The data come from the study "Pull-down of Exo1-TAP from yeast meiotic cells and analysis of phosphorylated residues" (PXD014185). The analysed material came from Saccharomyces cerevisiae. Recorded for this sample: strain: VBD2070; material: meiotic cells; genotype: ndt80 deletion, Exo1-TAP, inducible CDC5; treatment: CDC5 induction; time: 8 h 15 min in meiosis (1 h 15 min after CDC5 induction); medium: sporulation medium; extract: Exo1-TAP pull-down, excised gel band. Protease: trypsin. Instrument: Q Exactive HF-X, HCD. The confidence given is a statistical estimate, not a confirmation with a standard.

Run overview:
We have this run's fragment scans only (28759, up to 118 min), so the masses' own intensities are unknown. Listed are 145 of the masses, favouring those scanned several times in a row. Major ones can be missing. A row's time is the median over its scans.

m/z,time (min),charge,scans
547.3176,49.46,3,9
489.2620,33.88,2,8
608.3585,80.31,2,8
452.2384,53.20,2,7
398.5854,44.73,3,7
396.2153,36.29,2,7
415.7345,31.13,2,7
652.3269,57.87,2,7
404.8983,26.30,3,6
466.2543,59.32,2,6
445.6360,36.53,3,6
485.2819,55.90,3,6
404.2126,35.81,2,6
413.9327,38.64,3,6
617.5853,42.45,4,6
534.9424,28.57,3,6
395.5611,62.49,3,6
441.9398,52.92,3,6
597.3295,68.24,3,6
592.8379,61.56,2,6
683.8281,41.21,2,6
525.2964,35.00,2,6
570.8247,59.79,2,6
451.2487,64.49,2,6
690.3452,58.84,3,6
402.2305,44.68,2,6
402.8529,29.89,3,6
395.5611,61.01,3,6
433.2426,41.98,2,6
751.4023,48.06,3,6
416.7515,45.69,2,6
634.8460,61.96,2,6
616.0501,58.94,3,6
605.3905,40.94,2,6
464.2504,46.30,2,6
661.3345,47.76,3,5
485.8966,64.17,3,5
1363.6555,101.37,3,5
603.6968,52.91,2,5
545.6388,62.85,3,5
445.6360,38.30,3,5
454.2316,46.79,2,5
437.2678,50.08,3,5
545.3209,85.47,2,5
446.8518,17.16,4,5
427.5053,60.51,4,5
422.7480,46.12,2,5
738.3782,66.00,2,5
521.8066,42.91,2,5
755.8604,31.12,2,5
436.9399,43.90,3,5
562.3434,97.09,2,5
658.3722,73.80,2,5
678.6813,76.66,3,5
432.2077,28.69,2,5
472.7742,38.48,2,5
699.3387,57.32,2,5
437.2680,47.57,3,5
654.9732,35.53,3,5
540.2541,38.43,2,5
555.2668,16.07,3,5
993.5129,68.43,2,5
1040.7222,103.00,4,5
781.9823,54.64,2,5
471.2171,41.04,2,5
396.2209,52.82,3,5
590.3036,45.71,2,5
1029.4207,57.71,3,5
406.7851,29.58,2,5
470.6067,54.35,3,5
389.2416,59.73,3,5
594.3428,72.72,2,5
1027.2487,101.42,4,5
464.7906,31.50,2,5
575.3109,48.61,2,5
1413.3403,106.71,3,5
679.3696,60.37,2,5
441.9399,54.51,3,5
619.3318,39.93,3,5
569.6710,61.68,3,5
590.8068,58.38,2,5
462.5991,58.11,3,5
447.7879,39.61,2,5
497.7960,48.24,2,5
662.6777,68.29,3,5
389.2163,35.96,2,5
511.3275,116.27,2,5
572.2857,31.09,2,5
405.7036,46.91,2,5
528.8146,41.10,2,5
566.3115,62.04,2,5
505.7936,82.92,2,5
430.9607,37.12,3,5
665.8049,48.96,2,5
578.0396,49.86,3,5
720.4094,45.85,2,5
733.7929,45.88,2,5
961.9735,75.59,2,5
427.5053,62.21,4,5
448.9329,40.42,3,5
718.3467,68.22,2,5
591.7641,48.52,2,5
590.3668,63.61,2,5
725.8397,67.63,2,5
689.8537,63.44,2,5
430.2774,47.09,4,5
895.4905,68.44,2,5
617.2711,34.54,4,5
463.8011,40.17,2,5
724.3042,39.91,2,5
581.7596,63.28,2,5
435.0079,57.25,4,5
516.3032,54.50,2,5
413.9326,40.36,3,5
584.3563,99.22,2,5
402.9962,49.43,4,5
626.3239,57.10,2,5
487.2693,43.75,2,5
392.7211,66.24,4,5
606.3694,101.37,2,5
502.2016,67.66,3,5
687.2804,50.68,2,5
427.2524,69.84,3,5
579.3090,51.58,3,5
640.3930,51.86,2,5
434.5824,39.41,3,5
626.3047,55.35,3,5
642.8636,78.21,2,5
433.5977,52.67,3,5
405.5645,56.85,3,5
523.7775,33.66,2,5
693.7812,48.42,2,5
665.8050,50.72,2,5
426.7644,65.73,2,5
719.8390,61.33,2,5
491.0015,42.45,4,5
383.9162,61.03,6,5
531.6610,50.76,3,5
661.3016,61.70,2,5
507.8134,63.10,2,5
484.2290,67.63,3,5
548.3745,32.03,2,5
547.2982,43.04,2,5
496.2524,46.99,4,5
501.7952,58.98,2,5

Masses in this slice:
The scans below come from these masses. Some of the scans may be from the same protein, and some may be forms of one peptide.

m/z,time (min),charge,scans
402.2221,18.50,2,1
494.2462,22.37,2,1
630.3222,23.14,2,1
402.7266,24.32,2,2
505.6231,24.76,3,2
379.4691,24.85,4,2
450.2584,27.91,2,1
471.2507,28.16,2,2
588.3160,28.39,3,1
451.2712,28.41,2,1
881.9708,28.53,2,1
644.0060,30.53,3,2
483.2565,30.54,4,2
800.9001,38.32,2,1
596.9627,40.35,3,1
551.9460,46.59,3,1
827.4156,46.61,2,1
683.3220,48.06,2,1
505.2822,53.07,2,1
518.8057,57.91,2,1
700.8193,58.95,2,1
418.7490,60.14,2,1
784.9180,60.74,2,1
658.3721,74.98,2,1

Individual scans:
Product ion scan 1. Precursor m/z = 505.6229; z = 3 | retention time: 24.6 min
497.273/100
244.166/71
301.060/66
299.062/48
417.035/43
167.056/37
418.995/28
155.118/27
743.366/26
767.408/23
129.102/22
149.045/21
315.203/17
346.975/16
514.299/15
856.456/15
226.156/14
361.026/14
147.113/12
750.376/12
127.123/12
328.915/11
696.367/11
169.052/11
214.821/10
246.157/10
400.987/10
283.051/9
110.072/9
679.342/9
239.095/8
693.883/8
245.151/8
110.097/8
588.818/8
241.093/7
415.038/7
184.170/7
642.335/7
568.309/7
Fragment annotation: 642.335 -> y6+ | 588.818 -> y12++ | 693.883 -> y14++ | 226.156 -> b2+ | 110.072 -> immonium H
Likeliest peptide: KPIGGHVLAHASATR
Confidence: 90%
Other possibilities: none found

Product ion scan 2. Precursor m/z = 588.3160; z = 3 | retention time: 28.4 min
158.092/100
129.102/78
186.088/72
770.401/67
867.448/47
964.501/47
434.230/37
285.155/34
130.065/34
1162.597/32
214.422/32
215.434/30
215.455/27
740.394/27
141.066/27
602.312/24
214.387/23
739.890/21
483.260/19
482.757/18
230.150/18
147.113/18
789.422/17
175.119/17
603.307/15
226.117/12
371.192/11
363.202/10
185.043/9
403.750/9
Fragment annotation: 147.113 -> y1+ | 602.312 -> y6+ | 770.401 -> y8+ | 867.448 -> y9+ | 434.230 -> y9++ | 964.501 -> y10+ | 482.757 -> y10++ | 1162.597 -> y12+ | 739.890 -> y15++ | 789.422 -> y16++ | 186.088 -> b2+ | 285.155 -> b3+ | 129.102 -> y1-H2O+ | 158.092 -> a2+ | 230.150 -> internal-TK | 363.202 -> internal-PPPA | 483.260 -> y10++ M+1 | 740.394 -> y15++ M+1
Likeliest peptide: NAVSTKPTPPPAPEASAK
Confidence: 90%
Other possibilities: none found

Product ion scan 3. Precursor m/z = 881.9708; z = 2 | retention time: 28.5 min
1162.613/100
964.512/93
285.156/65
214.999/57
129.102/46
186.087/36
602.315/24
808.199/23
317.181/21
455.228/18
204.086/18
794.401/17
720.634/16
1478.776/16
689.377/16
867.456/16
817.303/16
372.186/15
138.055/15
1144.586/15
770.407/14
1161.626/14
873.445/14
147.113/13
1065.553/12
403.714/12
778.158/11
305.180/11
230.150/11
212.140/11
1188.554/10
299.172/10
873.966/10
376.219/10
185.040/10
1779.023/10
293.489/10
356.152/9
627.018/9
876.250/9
Same neutral mass as scan 2, in a different charge state and at about the same time. Shared peaks include that scan's b2+, b3+, y1+, y6+, y8+, y9+, y10+ and y12+.
Fragment annotation: 147.113 -> y1+ | 305.180 -> y3+ | 376.219 -> y4+ | 602.315 -> y6+ | 770.407 -> y8+ | 867.456 -> y9+ | 964.512 -> y10+ | 1065.553 -> y11+ | 1162.613 -> y12+ | 1478.776 -> y15+ | 186.087 -> b2+ | 285.156 -> b3+ | 372.186 -> b4+ | 1161.626 -> b12+ | 129.102 -> y1-H2O+ | 455.228 -> b5-H2O+ | 1144.586 -> b12-NH3+ | 212.140 -> internal-TK-H2O | 230.150 -> internal-TK | 299.172 -> internal-STK-H2O | 317.181 -> internal-STK
Likeliest peptide: NAVSTKPTPPPAPEASAK
Confidence: 99%
Other possibilities: none found

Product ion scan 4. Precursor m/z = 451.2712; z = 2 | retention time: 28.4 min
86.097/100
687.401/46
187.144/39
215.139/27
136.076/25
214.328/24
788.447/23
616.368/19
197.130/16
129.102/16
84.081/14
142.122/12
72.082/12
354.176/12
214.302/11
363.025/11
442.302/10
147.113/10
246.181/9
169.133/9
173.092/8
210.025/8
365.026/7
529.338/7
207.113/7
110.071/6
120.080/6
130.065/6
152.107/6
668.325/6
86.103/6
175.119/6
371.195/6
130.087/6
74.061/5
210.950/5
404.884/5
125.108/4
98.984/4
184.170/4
Fragment annotation: 147.113 -> y1+ | 246.181 -> y2+ | 442.302 -> y4+ | 529.338 -> y5+ | 616.368 -> y6+ | 687.401 -> y7+ | 788.447 -> y8+ | 215.139 -> b2+ | 129.102 -> y1-H2O+ | 130.087 -> y1-NH3+ | 197.130 -> b2-H2O+ | 187.144 -> a2+ | 173.092 -> internal-TA | 72.082 -> immonium V | 74.061 -> immonium T | 84.081 -> immonium K-NH3 | 86.097 -> immonium L/I
Likeliest peptide: LTASSPVVK
Confidence: 99%
Other possibilities: none found

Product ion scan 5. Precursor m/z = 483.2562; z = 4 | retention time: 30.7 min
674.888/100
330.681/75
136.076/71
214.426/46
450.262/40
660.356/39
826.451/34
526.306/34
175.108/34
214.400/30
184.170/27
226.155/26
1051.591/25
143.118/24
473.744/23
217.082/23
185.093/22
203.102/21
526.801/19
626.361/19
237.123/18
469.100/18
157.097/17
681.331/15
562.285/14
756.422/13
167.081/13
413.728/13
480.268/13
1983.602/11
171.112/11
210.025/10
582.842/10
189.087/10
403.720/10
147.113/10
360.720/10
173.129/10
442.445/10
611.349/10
Fragment annotation: 147.113 -> y1+ | 826.451 -> y7+ | 413.728 -> y7++ | 1051.591 -> y9+ | 526.306 -> y9++ | 582.842 -> y10++ | 626.361 -> y11++ | 674.888 -> y12++ | 450.262 -> y12+++ | 756.422 -> y13++ | 203.102 -> b2+ | 185.093 -> b2-H2O+ | 175.108 -> a2+ | 189.087 -> internal-TD-CO | 217.082 -> internal-TD | 226.155 -> internal-PK | 136.076 -> immonium Y
Likeliest peptide: TTDTYPSLPKPSNRPQK
Confidence: 99%
Other possibilities: none found

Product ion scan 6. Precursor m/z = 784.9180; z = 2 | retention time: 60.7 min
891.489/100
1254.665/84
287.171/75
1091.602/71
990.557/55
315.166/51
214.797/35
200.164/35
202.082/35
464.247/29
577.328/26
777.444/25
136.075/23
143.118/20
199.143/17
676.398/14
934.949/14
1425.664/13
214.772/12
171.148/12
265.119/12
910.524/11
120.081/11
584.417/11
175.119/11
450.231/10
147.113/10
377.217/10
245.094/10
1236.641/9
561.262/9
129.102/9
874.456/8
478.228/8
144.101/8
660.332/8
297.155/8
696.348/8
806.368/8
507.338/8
Fragment annotation: 175.119 -> y1+ | 377.217 -> y3+ | 464.247 -> y4+ | 577.328 -> y5+ | 676.398 -> y6+ | 777.444 -> y7+ | 891.489 -> y8+ | 990.557 -> y9+ | 1091.602 -> y10+ | 1254.665 -> y11+ | 202.082 -> b3+ | 315.166 -> b4+ | 478.228 -> b5+ | 874.456 -> y8-NH3+ | 297.155 -> b4-H2O+ | 561.262 -> b6-H2O+ | 660.332 -> b7-H2O+ | 287.171 -> a4+ | 450.231 -> a5+ | 265.119 -> internal-YT | 136.075 -> immonium Y
Likeliest peptide: SGGIYTVNTVLSTTR
Confidence: 99%
Other possibilities: none found

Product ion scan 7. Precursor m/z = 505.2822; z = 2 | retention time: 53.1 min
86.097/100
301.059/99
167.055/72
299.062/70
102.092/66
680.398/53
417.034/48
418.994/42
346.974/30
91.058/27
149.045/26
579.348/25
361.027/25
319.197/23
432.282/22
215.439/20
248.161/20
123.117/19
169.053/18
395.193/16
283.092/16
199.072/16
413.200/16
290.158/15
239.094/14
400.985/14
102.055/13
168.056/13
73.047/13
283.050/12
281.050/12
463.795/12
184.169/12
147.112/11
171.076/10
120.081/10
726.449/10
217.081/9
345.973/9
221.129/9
Fragment annotation: 147.112 -> y1+ | 248.161 -> y2+ | 319.197 -> y3+ | 432.282 -> y4+ | 579.348 -> y5+ | 680.398 -> y6+ | 217.081 -> b2+ | 199.072 -> b2-H2O+ | 413.200 -> b4-H2O+ | 102.055 -> a1+ | 86.097 -> immonium L/I | 120.081 -> immonium F
Likeliest peptide: ESITFLATK
Confidence: 99%
Other possibilities: none found

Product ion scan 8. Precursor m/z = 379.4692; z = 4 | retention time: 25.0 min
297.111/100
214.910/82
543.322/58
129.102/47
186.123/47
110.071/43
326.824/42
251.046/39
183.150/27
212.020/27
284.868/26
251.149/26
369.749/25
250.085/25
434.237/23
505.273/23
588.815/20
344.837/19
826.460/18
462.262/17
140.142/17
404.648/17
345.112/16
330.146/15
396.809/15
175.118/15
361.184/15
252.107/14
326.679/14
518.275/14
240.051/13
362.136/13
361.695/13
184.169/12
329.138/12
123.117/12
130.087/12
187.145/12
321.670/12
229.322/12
Fragment annotation: 175.118 -> y1+ | 434.237 -> y4+ | 505.273 -> y5+ | 321.670 -> y6++ | 826.460 -> y8+ | 588.815 -> y12++ | 110.071 -> immonium H
Likeliest peptide: KPIGGHVLAHASATR
Confidence: 90%
Other possibilities: none found

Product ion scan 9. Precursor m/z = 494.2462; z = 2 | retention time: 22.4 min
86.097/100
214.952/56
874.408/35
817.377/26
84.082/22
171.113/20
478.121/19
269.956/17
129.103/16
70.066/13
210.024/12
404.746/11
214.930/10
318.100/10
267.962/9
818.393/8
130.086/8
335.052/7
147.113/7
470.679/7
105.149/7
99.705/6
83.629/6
Fragment annotation: none
Likeliest peptide: no confident match

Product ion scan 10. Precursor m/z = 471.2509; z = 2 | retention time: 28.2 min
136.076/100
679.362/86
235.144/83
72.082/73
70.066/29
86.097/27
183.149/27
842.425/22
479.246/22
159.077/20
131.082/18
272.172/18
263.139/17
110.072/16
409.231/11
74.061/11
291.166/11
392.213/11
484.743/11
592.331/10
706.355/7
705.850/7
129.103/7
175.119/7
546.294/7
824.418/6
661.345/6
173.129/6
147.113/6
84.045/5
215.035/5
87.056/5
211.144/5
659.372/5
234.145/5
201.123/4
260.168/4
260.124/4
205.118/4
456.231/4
Fragment annotation: 147.113 -> y1+ | 234.145 -> y2+ | 291.166 -> y3+ | 392.213 -> y4+ | 479.246 -> y5+ | 592.331 -> y6+ | 679.362 -> y7+ | 842.425 -> y8+ | 263.139 -> b2+ | 129.103 -> y1-H2O+ | 661.345 -> y7-H2O+ | 824.418 -> y8-H2O+ | 235.144 -> a2+ | 131.082 -> internal-TG-CO | 159.077 -> internal-TG | 173.129 -> internal-SL-CO | 201.123 -> internal-SL | 72.082 -> immonium V | 74.061 -> immonium T | 86.097 -> immonium L/I | 136.076 -> immonium Y
Likeliest peptide: VYSLSTGSK
Confidence: 99%
Other possibilities: none found

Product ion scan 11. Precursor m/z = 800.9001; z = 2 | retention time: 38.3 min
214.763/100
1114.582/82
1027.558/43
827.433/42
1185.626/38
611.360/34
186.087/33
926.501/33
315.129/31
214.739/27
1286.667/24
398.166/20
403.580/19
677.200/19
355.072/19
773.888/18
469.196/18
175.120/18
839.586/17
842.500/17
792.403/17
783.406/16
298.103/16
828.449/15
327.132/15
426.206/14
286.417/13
Fragment annotation: 175.120 -> y1+ | 611.360 -> y5+ | 827.433 -> y7+ | 926.501 -> y8+ | 1027.558 -> y9+ | 1114.582 -> y10+ | 1185.626 -> y11+ | 1286.667 -> y12+ | 186.087 -> b2+ | 315.129 -> b3+ | 298.103 -> b3-NH3+ | 398.166 -> b4-H2O+
Likeliest peptide: ANETASTVTDSIVHR
Confidence: 99%
Other possibilities: none found

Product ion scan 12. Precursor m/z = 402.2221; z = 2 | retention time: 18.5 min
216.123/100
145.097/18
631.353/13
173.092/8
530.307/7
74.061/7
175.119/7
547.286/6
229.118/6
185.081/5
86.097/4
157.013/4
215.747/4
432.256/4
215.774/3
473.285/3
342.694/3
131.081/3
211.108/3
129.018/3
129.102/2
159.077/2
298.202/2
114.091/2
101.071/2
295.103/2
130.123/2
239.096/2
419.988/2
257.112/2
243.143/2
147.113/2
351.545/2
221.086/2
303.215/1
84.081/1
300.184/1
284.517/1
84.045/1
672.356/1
Fragment annotation: 175.119 -> y1+ | 473.285 -> y4+ | 530.307 -> y5+ | 631.353 -> y6+ | 173.092 -> b2+ | 342.694 -> y7-H2O++ | 74.061 -> a1+ | 145.097 -> a2+ | 84.045 -> immonium Q-NH3 | 86.097 -> immonium L/I | 101.071 -> immonium Q
Likeliest peptide: TATGGQLR
Confidence: 95%
Other possibilities: none found

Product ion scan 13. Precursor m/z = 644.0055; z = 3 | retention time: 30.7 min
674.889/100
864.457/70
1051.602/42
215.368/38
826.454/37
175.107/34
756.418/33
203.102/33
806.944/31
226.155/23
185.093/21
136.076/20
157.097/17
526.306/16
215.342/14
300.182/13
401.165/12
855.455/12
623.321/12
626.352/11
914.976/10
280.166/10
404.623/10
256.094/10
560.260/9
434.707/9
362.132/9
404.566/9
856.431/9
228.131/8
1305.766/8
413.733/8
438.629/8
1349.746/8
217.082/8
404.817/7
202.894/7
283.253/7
The same neutral mass as scan 5, in a different charge state and at about the same time. The peaks in common include scan 5's b2+, y7+, y7++, y9+, y9++, y12++ and y13++.
Fragment annotation: 826.454 -> y7+ | 413.733 -> y7++ | 1051.602 -> y9+ | 526.306 -> y9++ | 674.889 -> y12++ | 756.418 -> y13++ | 806.944 -> y14++ | 864.457 -> y15++ | 914.976 -> y16++ | 203.102 -> b2+ | 855.455 -> y15-H2O++ | 185.093 -> b2-H2O+ | 401.165 -> b4-H2O+ | 175.107 -> a2+ | 217.082 -> internal-TD | 226.155 -> internal-PK | 136.076 -> immonium Y
Likeliest peptide: TTDTYPSLPKPSNRPQK
Confidence: 99%
Other possibilities: none found

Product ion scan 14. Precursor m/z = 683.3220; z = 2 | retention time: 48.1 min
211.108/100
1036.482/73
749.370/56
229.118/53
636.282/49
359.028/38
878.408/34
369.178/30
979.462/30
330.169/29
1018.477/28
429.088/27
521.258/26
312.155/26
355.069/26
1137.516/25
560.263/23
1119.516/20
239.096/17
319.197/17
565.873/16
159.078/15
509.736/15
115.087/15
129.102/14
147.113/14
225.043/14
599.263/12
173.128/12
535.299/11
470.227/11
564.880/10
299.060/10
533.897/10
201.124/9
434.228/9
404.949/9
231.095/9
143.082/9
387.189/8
Fragment annotation: 147.113 -> y1+ | 319.197 -> y3+ | 434.228 -> y4+ | 521.258 -> y5+ | 636.282 -> y6+ | 749.370 -> y7+ | 878.408 -> y8+ | 979.462 -> y9+ | 1036.482 -> y10+ | 1137.516 -> y11+ | 229.118 -> b2+ | 330.169 -> b3+ | 387.189 -> b4+ | 129.102 -> y1-H2O+ | 1018.477 -> y10-H2O+ | 509.736 -> y10-H2O++ | 1119.516 -> y11-H2O+ | 560.263 -> y11-H2O++ | 211.108 -> b2-H2O+ | 312.155 -> b3-H2O+ | 369.178 -> b4-H2O+ | 470.227 -> b5-H2O+ | 599.263 -> b6-H2O+ | 201.124 -> a2+ | 159.078 -> internal-TG
Likeliest peptide: [+42.0106]-SVTGTEIDSDTAK
Confidence: 99%
Other possibilities: none found

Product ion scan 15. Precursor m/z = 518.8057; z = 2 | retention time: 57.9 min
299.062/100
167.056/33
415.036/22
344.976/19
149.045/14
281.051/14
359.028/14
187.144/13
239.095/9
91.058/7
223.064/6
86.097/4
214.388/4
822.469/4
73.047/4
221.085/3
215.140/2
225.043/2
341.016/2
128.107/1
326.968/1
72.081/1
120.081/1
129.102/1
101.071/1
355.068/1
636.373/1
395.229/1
Fragment annotation: 395.229 -> y3+ | 636.373 -> y5+ | 822.469 -> y7+ | 215.140 -> b2+ | 129.102 -> y1-H2O+ | 187.144 -> a2+ | 72.081 -> immonium V | 86.097 -> immonium L/I | 101.071 -> immonium Q | 120.081 -> immonium F
Likeliest peptide: TLSVIQFTK
Confidence: 90%
Other possibilities: none found

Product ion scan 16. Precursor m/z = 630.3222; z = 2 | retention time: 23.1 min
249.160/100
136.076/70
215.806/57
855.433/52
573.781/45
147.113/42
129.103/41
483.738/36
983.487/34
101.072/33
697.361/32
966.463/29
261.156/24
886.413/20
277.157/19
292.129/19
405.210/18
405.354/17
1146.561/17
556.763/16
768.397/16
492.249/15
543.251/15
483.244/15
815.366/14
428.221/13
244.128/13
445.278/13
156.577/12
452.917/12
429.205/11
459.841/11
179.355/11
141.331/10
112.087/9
Fragment annotation: 147.113 -> y1+ | 261.156 -> y2+ | 445.278 -> y4+ | 697.361 -> y6+ | 768.397 -> y7+ | 855.433 -> y8+ | 428.221 -> y8++ | 983.487 -> y9+ | 1146.561 -> y10+ | 573.781 -> y10++ | 277.157 -> b2+ | 405.210 -> b3+ | 492.249 -> b4+ | 815.366 -> b7+ | 886.413 -> b8+ | 129.103 -> y1-H2O+ | 244.128 -> y2-NH3+ | 966.463 -> y9-NH3+ | 483.244 -> y9-H2O++ | 483.738 -> y9-NH3++ | 249.160 -> a2+ | 292.129 -> internal-YQ | 101.072 -> immonium Q | 136.076 -> immonium Y
Likeliest peptide: IYQSAHDAINK
Confidence: 99%
Other possibilities: none found

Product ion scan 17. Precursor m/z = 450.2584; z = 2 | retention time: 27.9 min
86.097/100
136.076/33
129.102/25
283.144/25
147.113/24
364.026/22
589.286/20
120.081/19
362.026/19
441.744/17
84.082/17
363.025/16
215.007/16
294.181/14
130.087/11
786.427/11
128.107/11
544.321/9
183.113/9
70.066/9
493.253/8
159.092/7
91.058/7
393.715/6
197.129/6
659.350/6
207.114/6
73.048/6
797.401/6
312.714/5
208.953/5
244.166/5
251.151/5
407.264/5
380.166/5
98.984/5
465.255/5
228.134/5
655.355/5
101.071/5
Fragment annotation: 147.113 -> y1+ | 294.181 -> y2+ | 407.264 -> y3+ | 544.321 -> y4+ | 786.427 -> y6+ | 393.715 -> y6++ | 228.134 -> b2+ | 493.253 -> b4+ | 129.102 -> y1-H2O+ | 130.087 -> y1-NH3+ | 655.355 -> y5-NH3+ | 465.255 -> a4+ | 441.744 -> p-NH3++ | 251.151 -> internal-HL | 380.166 -> internal-NQH | 84.082 -> immonium K-NH3 | 86.097 -> immonium L/I | 101.071 -> immonium Q | 120.081 -> immonium F
Likeliest peptide: LNQHLFK
Confidence: 99%
Other possibilities: none found

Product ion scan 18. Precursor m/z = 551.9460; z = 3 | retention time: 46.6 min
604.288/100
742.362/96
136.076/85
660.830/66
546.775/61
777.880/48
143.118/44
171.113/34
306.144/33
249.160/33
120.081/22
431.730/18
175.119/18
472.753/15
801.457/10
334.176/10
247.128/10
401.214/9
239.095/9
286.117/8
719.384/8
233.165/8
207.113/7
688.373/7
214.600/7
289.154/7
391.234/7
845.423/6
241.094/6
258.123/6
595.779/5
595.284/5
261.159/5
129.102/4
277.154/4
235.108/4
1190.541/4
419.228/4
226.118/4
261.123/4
Fragment annotation: 175.119 -> y1+ | 401.214 -> y3+ | 431.730 -> y7++ | 546.775 -> y9++ | 604.288 -> y10++ | 660.830 -> y11++ | 742.362 -> y12++ | 777.880 -> y13++ | 171.113 -> b2+ | 334.176 -> b3+ | 845.423 -> y7-NH3+ | 1190.541 -> y10-NH3+ | 595.284 -> y10-H2O++ | 595.779 -> y10-NH3++ | 143.118 -> a2+ | 207.113 -> internal-AY-CO | 235.108 -> internal-AY | 249.160 -> internal-YI-CO | 277.154 -> internal-YI | 306.144 -> internal-GTF | 120.081 -> immonium F | 136.076 -> immonium Y
Likeliest peptide: VAYIDTEGTFRPER
Confidence: 99%
Other possibilities: none found

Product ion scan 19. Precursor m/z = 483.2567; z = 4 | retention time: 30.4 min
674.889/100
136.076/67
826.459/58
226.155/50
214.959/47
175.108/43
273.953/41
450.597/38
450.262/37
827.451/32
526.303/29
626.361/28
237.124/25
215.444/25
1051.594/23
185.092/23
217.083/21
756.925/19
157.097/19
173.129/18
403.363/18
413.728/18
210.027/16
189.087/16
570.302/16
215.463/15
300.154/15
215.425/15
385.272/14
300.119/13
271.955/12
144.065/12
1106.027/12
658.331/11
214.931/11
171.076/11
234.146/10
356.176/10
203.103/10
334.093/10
The same precursor as scan 5 and at about the same time. Shared peaks include that scan's b2+, y7+, y7++, y9+, y9++, y11++, y12++ and y12+++.
Fragment annotation: 826.459 -> y7+ | 413.728 -> y7++ | 1051.594 -> y9+ | 526.303 -> y9++ | 626.361 -> y11++ | 674.889 -> y12++ | 450.262 -> y12+++ | 203.103 -> b2+ | 185.092 -> b2-H2O+ | 300.119 -> b3-H2O+ | 175.108 -> a2+ | 189.087 -> internal-TD-CO | 217.083 -> internal-TD | 226.155 -> internal-PK | 136.076 -> immonium Y | 450.597 -> y12+++ M+1
Likeliest peptide: TTDTYPSLPKPSNRPQK
Confidence: 90%
Other possibilities: none found

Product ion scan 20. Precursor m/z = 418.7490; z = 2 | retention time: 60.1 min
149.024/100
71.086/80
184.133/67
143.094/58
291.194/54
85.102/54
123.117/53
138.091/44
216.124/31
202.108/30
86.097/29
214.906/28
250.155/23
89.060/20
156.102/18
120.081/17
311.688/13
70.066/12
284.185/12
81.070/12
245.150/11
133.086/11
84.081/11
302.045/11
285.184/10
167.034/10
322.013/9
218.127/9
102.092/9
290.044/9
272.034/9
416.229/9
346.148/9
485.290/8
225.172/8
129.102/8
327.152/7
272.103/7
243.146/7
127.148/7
Fragment annotation: none
Likeliest peptide: no reliable match

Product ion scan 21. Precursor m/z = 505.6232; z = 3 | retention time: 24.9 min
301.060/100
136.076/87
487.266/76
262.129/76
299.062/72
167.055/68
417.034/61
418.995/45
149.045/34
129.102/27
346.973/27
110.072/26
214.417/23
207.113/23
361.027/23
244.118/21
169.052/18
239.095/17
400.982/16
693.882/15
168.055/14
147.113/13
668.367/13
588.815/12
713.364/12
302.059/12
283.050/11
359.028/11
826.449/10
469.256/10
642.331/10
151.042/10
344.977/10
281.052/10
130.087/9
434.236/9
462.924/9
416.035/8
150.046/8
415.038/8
Same neutral mass as scan 8, at another charge and at about the same time. Recurring here: that scan's y4+, y8+ and y12++.
Fragment annotation: 434.236 -> y4+ | 642.331 -> y6+ | 713.364 -> y7+ | 826.449 -> y8+ | 588.815 -> y12++ | 693.882 -> y14++ | 462.924 -> y14+++ | 487.266 -> y5-H2O+ | 110.072 -> immonium H
Likeliest peptide: KPIGGHVLAHASATR
Confidence: 90%
Other possibilities: none found

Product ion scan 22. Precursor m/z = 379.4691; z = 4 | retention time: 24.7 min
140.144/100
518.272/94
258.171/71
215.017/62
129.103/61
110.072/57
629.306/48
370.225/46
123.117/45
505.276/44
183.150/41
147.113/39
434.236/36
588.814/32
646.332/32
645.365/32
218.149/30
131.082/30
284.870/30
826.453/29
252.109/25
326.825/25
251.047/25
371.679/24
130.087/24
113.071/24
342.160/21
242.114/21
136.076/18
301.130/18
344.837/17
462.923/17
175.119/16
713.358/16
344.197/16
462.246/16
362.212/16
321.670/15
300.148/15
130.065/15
Same precursor as scan 8 and at about the same time. Shared peaks include scan 8's y1+, y4+, y5+, y6++, y8+ and y12++.
Fragment annotation: 175.119 -> y1+ | 434.236 -> y4+ | 505.276 -> y5+ | 321.670 -> y6++ | 713.358 -> y7+ | 826.453 -> y8+ | 588.814 -> y12++ | 645.365 -> y13++ | 462.923 -> y14+++ | 252.109 -> internal-GGH | 462.246 -> internal-PIGGH | 110.072 -> immonium H
Likeliest peptide: KPIGGHVLAHASATR
Confidence: 99%
Other possibilities: none found

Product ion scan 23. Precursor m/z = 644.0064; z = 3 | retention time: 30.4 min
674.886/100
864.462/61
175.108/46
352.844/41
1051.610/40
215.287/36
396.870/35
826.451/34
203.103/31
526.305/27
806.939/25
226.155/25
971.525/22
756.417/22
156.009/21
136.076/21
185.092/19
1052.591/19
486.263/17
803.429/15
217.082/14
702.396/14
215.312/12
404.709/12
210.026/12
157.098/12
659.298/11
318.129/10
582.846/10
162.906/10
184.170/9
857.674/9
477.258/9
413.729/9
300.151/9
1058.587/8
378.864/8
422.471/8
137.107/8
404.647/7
The same neutral mass as scan 19, at another charge and at about the same time. Shared peaks include that scan's b2+, y7+, y7++, y9+, y9++ and y12++.
Fragment annotation: 826.451 -> y7+ | 413.729 -> y7++ | 1051.610 -> y9+ | 526.305 -> y9++ | 582.846 -> y10++ | 674.886 -> y12++ | 756.417 -> y13++ | 806.939 -> y14++ | 864.462 -> y15++ | 203.103 -> b2+ | 318.129 -> b3+ | 185.092 -> b2-H2O+ | 175.108 -> a2+ | 217.082 -> internal-TD | 226.155 -> internal-PK | 136.076 -> immonium Y
Likeliest peptide: TTDTYPSLPKPSNRPQK
Confidence: 90%
Other possibilities: none found

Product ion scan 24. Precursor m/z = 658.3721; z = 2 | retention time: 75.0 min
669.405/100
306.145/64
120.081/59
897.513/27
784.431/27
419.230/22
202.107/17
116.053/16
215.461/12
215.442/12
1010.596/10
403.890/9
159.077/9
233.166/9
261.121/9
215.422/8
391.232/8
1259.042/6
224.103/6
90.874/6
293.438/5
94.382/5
Fragment annotation: none
Likeliest peptide: unknown

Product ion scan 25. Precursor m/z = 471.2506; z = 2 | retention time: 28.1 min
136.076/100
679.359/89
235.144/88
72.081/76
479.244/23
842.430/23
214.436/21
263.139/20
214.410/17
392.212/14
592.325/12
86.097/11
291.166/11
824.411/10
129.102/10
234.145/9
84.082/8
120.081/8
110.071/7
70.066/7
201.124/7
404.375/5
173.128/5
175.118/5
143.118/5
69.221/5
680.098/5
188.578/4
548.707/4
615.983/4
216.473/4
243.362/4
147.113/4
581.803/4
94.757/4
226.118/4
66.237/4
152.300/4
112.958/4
The same precursor as scan 10 and at about the same time. Shared peaks include that scan's y1+, y2+, y3+, y4+, y5+, y6+, y7+ and y8+.
Fragment annotation: 147.113 -> y1+ | 234.145 -> y2+ | 291.166 -> y3+ | 392.212 -> y4+ | 479.244 -> y5+ | 592.325 -> y6+ | 679.359 -> y7+ | 842.430 -> y8+ | 263.139 -> b2+ | 129.102 -> y1-H2O+ | 824.411 -> y8-H2O+ | 235.144 -> a2+ | 173.128 -> internal-SL-CO | 201.124 -> internal-SL | 72.081 -> immonium V | 84.082 -> immonium K-NH3 | 86.097 -> immonium L/I | 136.076 -> immonium Y
Likeliest peptide: VYSLSTGSK
Confidence: 99%
Other possibilities: none found

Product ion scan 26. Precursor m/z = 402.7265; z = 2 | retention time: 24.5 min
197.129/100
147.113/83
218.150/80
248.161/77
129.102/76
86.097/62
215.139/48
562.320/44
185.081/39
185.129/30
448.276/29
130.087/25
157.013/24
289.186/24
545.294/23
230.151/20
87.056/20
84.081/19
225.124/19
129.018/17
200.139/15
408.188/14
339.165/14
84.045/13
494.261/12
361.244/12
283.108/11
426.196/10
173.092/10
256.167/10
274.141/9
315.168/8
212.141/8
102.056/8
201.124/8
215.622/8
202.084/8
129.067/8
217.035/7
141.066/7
Fragment annotation: 147.113 -> y1+ | 248.161 -> y2+ | 361.244 -> y3+ | 448.276 -> y4+ | 562.320 -> y5+ | 129.102 -> y1-H2O+ | 130.087 -> y1-NH3+ | 230.151 -> y2-H2O+ | 545.294 -> y5-NH3+ | 225.124 -> b2-H2O+ | 339.165 -> b3-H2O+ | 426.196 -> b4-H2O+ | 102.056 -> a1+ | 215.139 -> a2+ | 201.124 -> internal-SI | 202.084 -> internal-NS | 315.168 -> internal-LNS | 84.045 -> immonium E-H2O | 84.081 -> immonium K-NH3 | 86.097 -> immonium L/I | 87.056 -> immonium N
Likeliest peptide: ELNSITK
Confidence: 95%
Other possibilities: none found

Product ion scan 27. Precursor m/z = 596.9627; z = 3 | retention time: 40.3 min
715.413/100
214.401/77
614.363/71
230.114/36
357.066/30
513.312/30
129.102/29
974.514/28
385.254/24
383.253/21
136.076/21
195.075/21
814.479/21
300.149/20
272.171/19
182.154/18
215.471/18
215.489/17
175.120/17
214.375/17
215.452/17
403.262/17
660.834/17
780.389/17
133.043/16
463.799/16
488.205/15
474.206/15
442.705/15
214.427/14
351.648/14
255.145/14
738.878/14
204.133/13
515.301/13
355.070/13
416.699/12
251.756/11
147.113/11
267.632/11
Fragment annotation: 175.120 -> y1+ | 272.171 -> y2+ | 385.254 -> y3+ | 513.312 -> y4+ | 614.363 -> y5+ | 715.413 -> y6+ | 814.479 -> y7+ | 974.514 -> y8+ | 780.389 -> y13++ | 230.114 -> b2+ | 351.648 -> b6++ | 488.205 -> b8++ | 255.145 -> y2-NH3+ | 133.043 -> immonium C(cam)
Likeliest peptide: TQM[+15.9949]SHTLC[+57.0215]VTTQLPR
Confidence: 98%
Other possibilities: none found

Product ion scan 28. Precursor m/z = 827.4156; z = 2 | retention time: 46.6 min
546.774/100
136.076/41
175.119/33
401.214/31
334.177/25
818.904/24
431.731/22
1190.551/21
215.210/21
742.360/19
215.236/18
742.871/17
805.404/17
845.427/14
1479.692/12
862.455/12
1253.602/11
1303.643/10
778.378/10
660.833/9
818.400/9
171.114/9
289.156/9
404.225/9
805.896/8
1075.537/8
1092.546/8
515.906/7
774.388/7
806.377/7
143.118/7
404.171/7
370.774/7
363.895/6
The same neutral mass as scan 18, in a different charge state and at about the same time. The peaks in common include scan 18's b2+, b3+, y1+, y3+, y7++, y9++, y11++ and y12++.
Fragment annotation: 175.119 -> y1+ | 401.214 -> y3+ | 862.455 -> y7+ | 431.731 -> y7++ | 1092.546 -> y9+ | 546.774 -> y9++ | 660.833 -> y11++ | 742.360 -> y12++ | 171.114 -> b2+ | 334.177 -> b3+ | 1253.602 -> b11+ | 845.427 -> y7-NH3+ | 1190.551 -> y10-NH3+ | 1303.643 -> y11-NH3+ | 143.118 -> a2+ | 818.400 -> p-H2O++ | 818.904 -> p-NH3++ | 136.076 -> immonium Y
Likeliest peptide: VAYIDTEGTFRPER
Confidence: 90%
Other possibilities: none found

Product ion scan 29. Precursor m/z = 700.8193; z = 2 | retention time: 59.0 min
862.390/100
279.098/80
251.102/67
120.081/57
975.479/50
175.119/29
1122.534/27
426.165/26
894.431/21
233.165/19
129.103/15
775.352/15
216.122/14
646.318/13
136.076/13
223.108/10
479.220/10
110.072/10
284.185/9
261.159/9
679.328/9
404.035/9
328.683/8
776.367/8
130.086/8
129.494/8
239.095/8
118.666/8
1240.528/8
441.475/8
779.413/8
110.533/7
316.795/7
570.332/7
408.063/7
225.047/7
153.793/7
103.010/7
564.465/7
Fragment annotation: 175.119 -> y1+ | 646.318 -> y5+ | 775.352 -> y6+ | 862.390 -> y7+ | 975.479 -> y8+ | 1122.534 -> y9+ | 279.098 -> b2+ | 426.165 -> b3+ | 251.102 -> a2+ | 233.165 -> internal-FL-CO | 261.159 -> internal-FL | 120.081 -> immonium F | 136.076 -> immonium Y
Likeliest peptide: DYFLSENEVER
Confidence: 99%
Other possibilities: none found

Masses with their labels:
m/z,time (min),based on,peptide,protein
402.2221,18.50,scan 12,TATGGQLR,FAA1
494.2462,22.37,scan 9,no label,-
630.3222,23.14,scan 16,IYQSAHDAINK,a variant or close relative of FAA1
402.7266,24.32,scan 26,ELNSITK,PFK2
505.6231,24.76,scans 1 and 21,KPIGGHVLAHASATR,DMC1
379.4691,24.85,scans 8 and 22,KPIGGHVLAHASATR,DMC1
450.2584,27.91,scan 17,LNQHLFK,DMC1
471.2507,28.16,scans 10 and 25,VYSLSTGSK,DMC1
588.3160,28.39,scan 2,NAVSTKPTPPPAPEASAK,a variant or close relative of PFK2
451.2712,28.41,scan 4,LTASSPVVK,MET18
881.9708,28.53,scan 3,NAVSTKPTPPPAPEASAK,a variant or close relative of PFK2
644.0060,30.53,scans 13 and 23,TTDTYPSLPKPSNRPQK,a variant or close relative of PFK2
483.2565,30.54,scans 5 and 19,TTDTYPSLPKPSNRPQK,a variant or close relative of PFK2
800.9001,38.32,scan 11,ANETASTVTDSIVHR,MET18
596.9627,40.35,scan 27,TQM[+15.9949]SHTLC[+57.0215]VTTQLPR,DMC1
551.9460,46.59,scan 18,VAYIDTEGTFRPER,DMC1
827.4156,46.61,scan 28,VAYIDTEGTFRPER,DMC1
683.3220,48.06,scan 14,[+42.0106]-SVTGTEIDSDTAK,DMC1
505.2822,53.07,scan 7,ESITFLATK,MET18
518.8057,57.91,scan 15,TLSVIQFTK,MET18
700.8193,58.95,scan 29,DYFLSENEVER,MET18
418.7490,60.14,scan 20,no label,-
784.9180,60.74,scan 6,SGGIYTVNTVLSTTR,DMC1
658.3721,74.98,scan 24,no label,-

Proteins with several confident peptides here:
- Scans 1, 6, 8, 10, 14, 17, 18, 21, 22, 25, 27 and 28: 7 peptides of Meiotic recombination protein DMC1 (DMC1, P25453). These scans cover residues 2-14, 37-51, 93-101, 128-142, 151-164, 239-245 and 280-294 of its 334 residues.
- Scans 2, 3, 5, 13, 19, 23 and 26: 3 peptides of ATP-dependent 6-phosphofructokinase subunit beta (PFK2, P16862) or of its close relatives.
- Scans 4, 7, 11, 15 and 29: 5 peptides of DNA repair/transcription protein MET18/MMS19 (MET18, P40469). These scans cover residues 24-38, 51-61, 269-277, 485-493 and 594-602 of its 1032 residues.
- Scans 12 and 16: 2 peptides of Long-chain-fatty-acid--CoA ligase 1 (FAA1, P30624) or of its close relatives.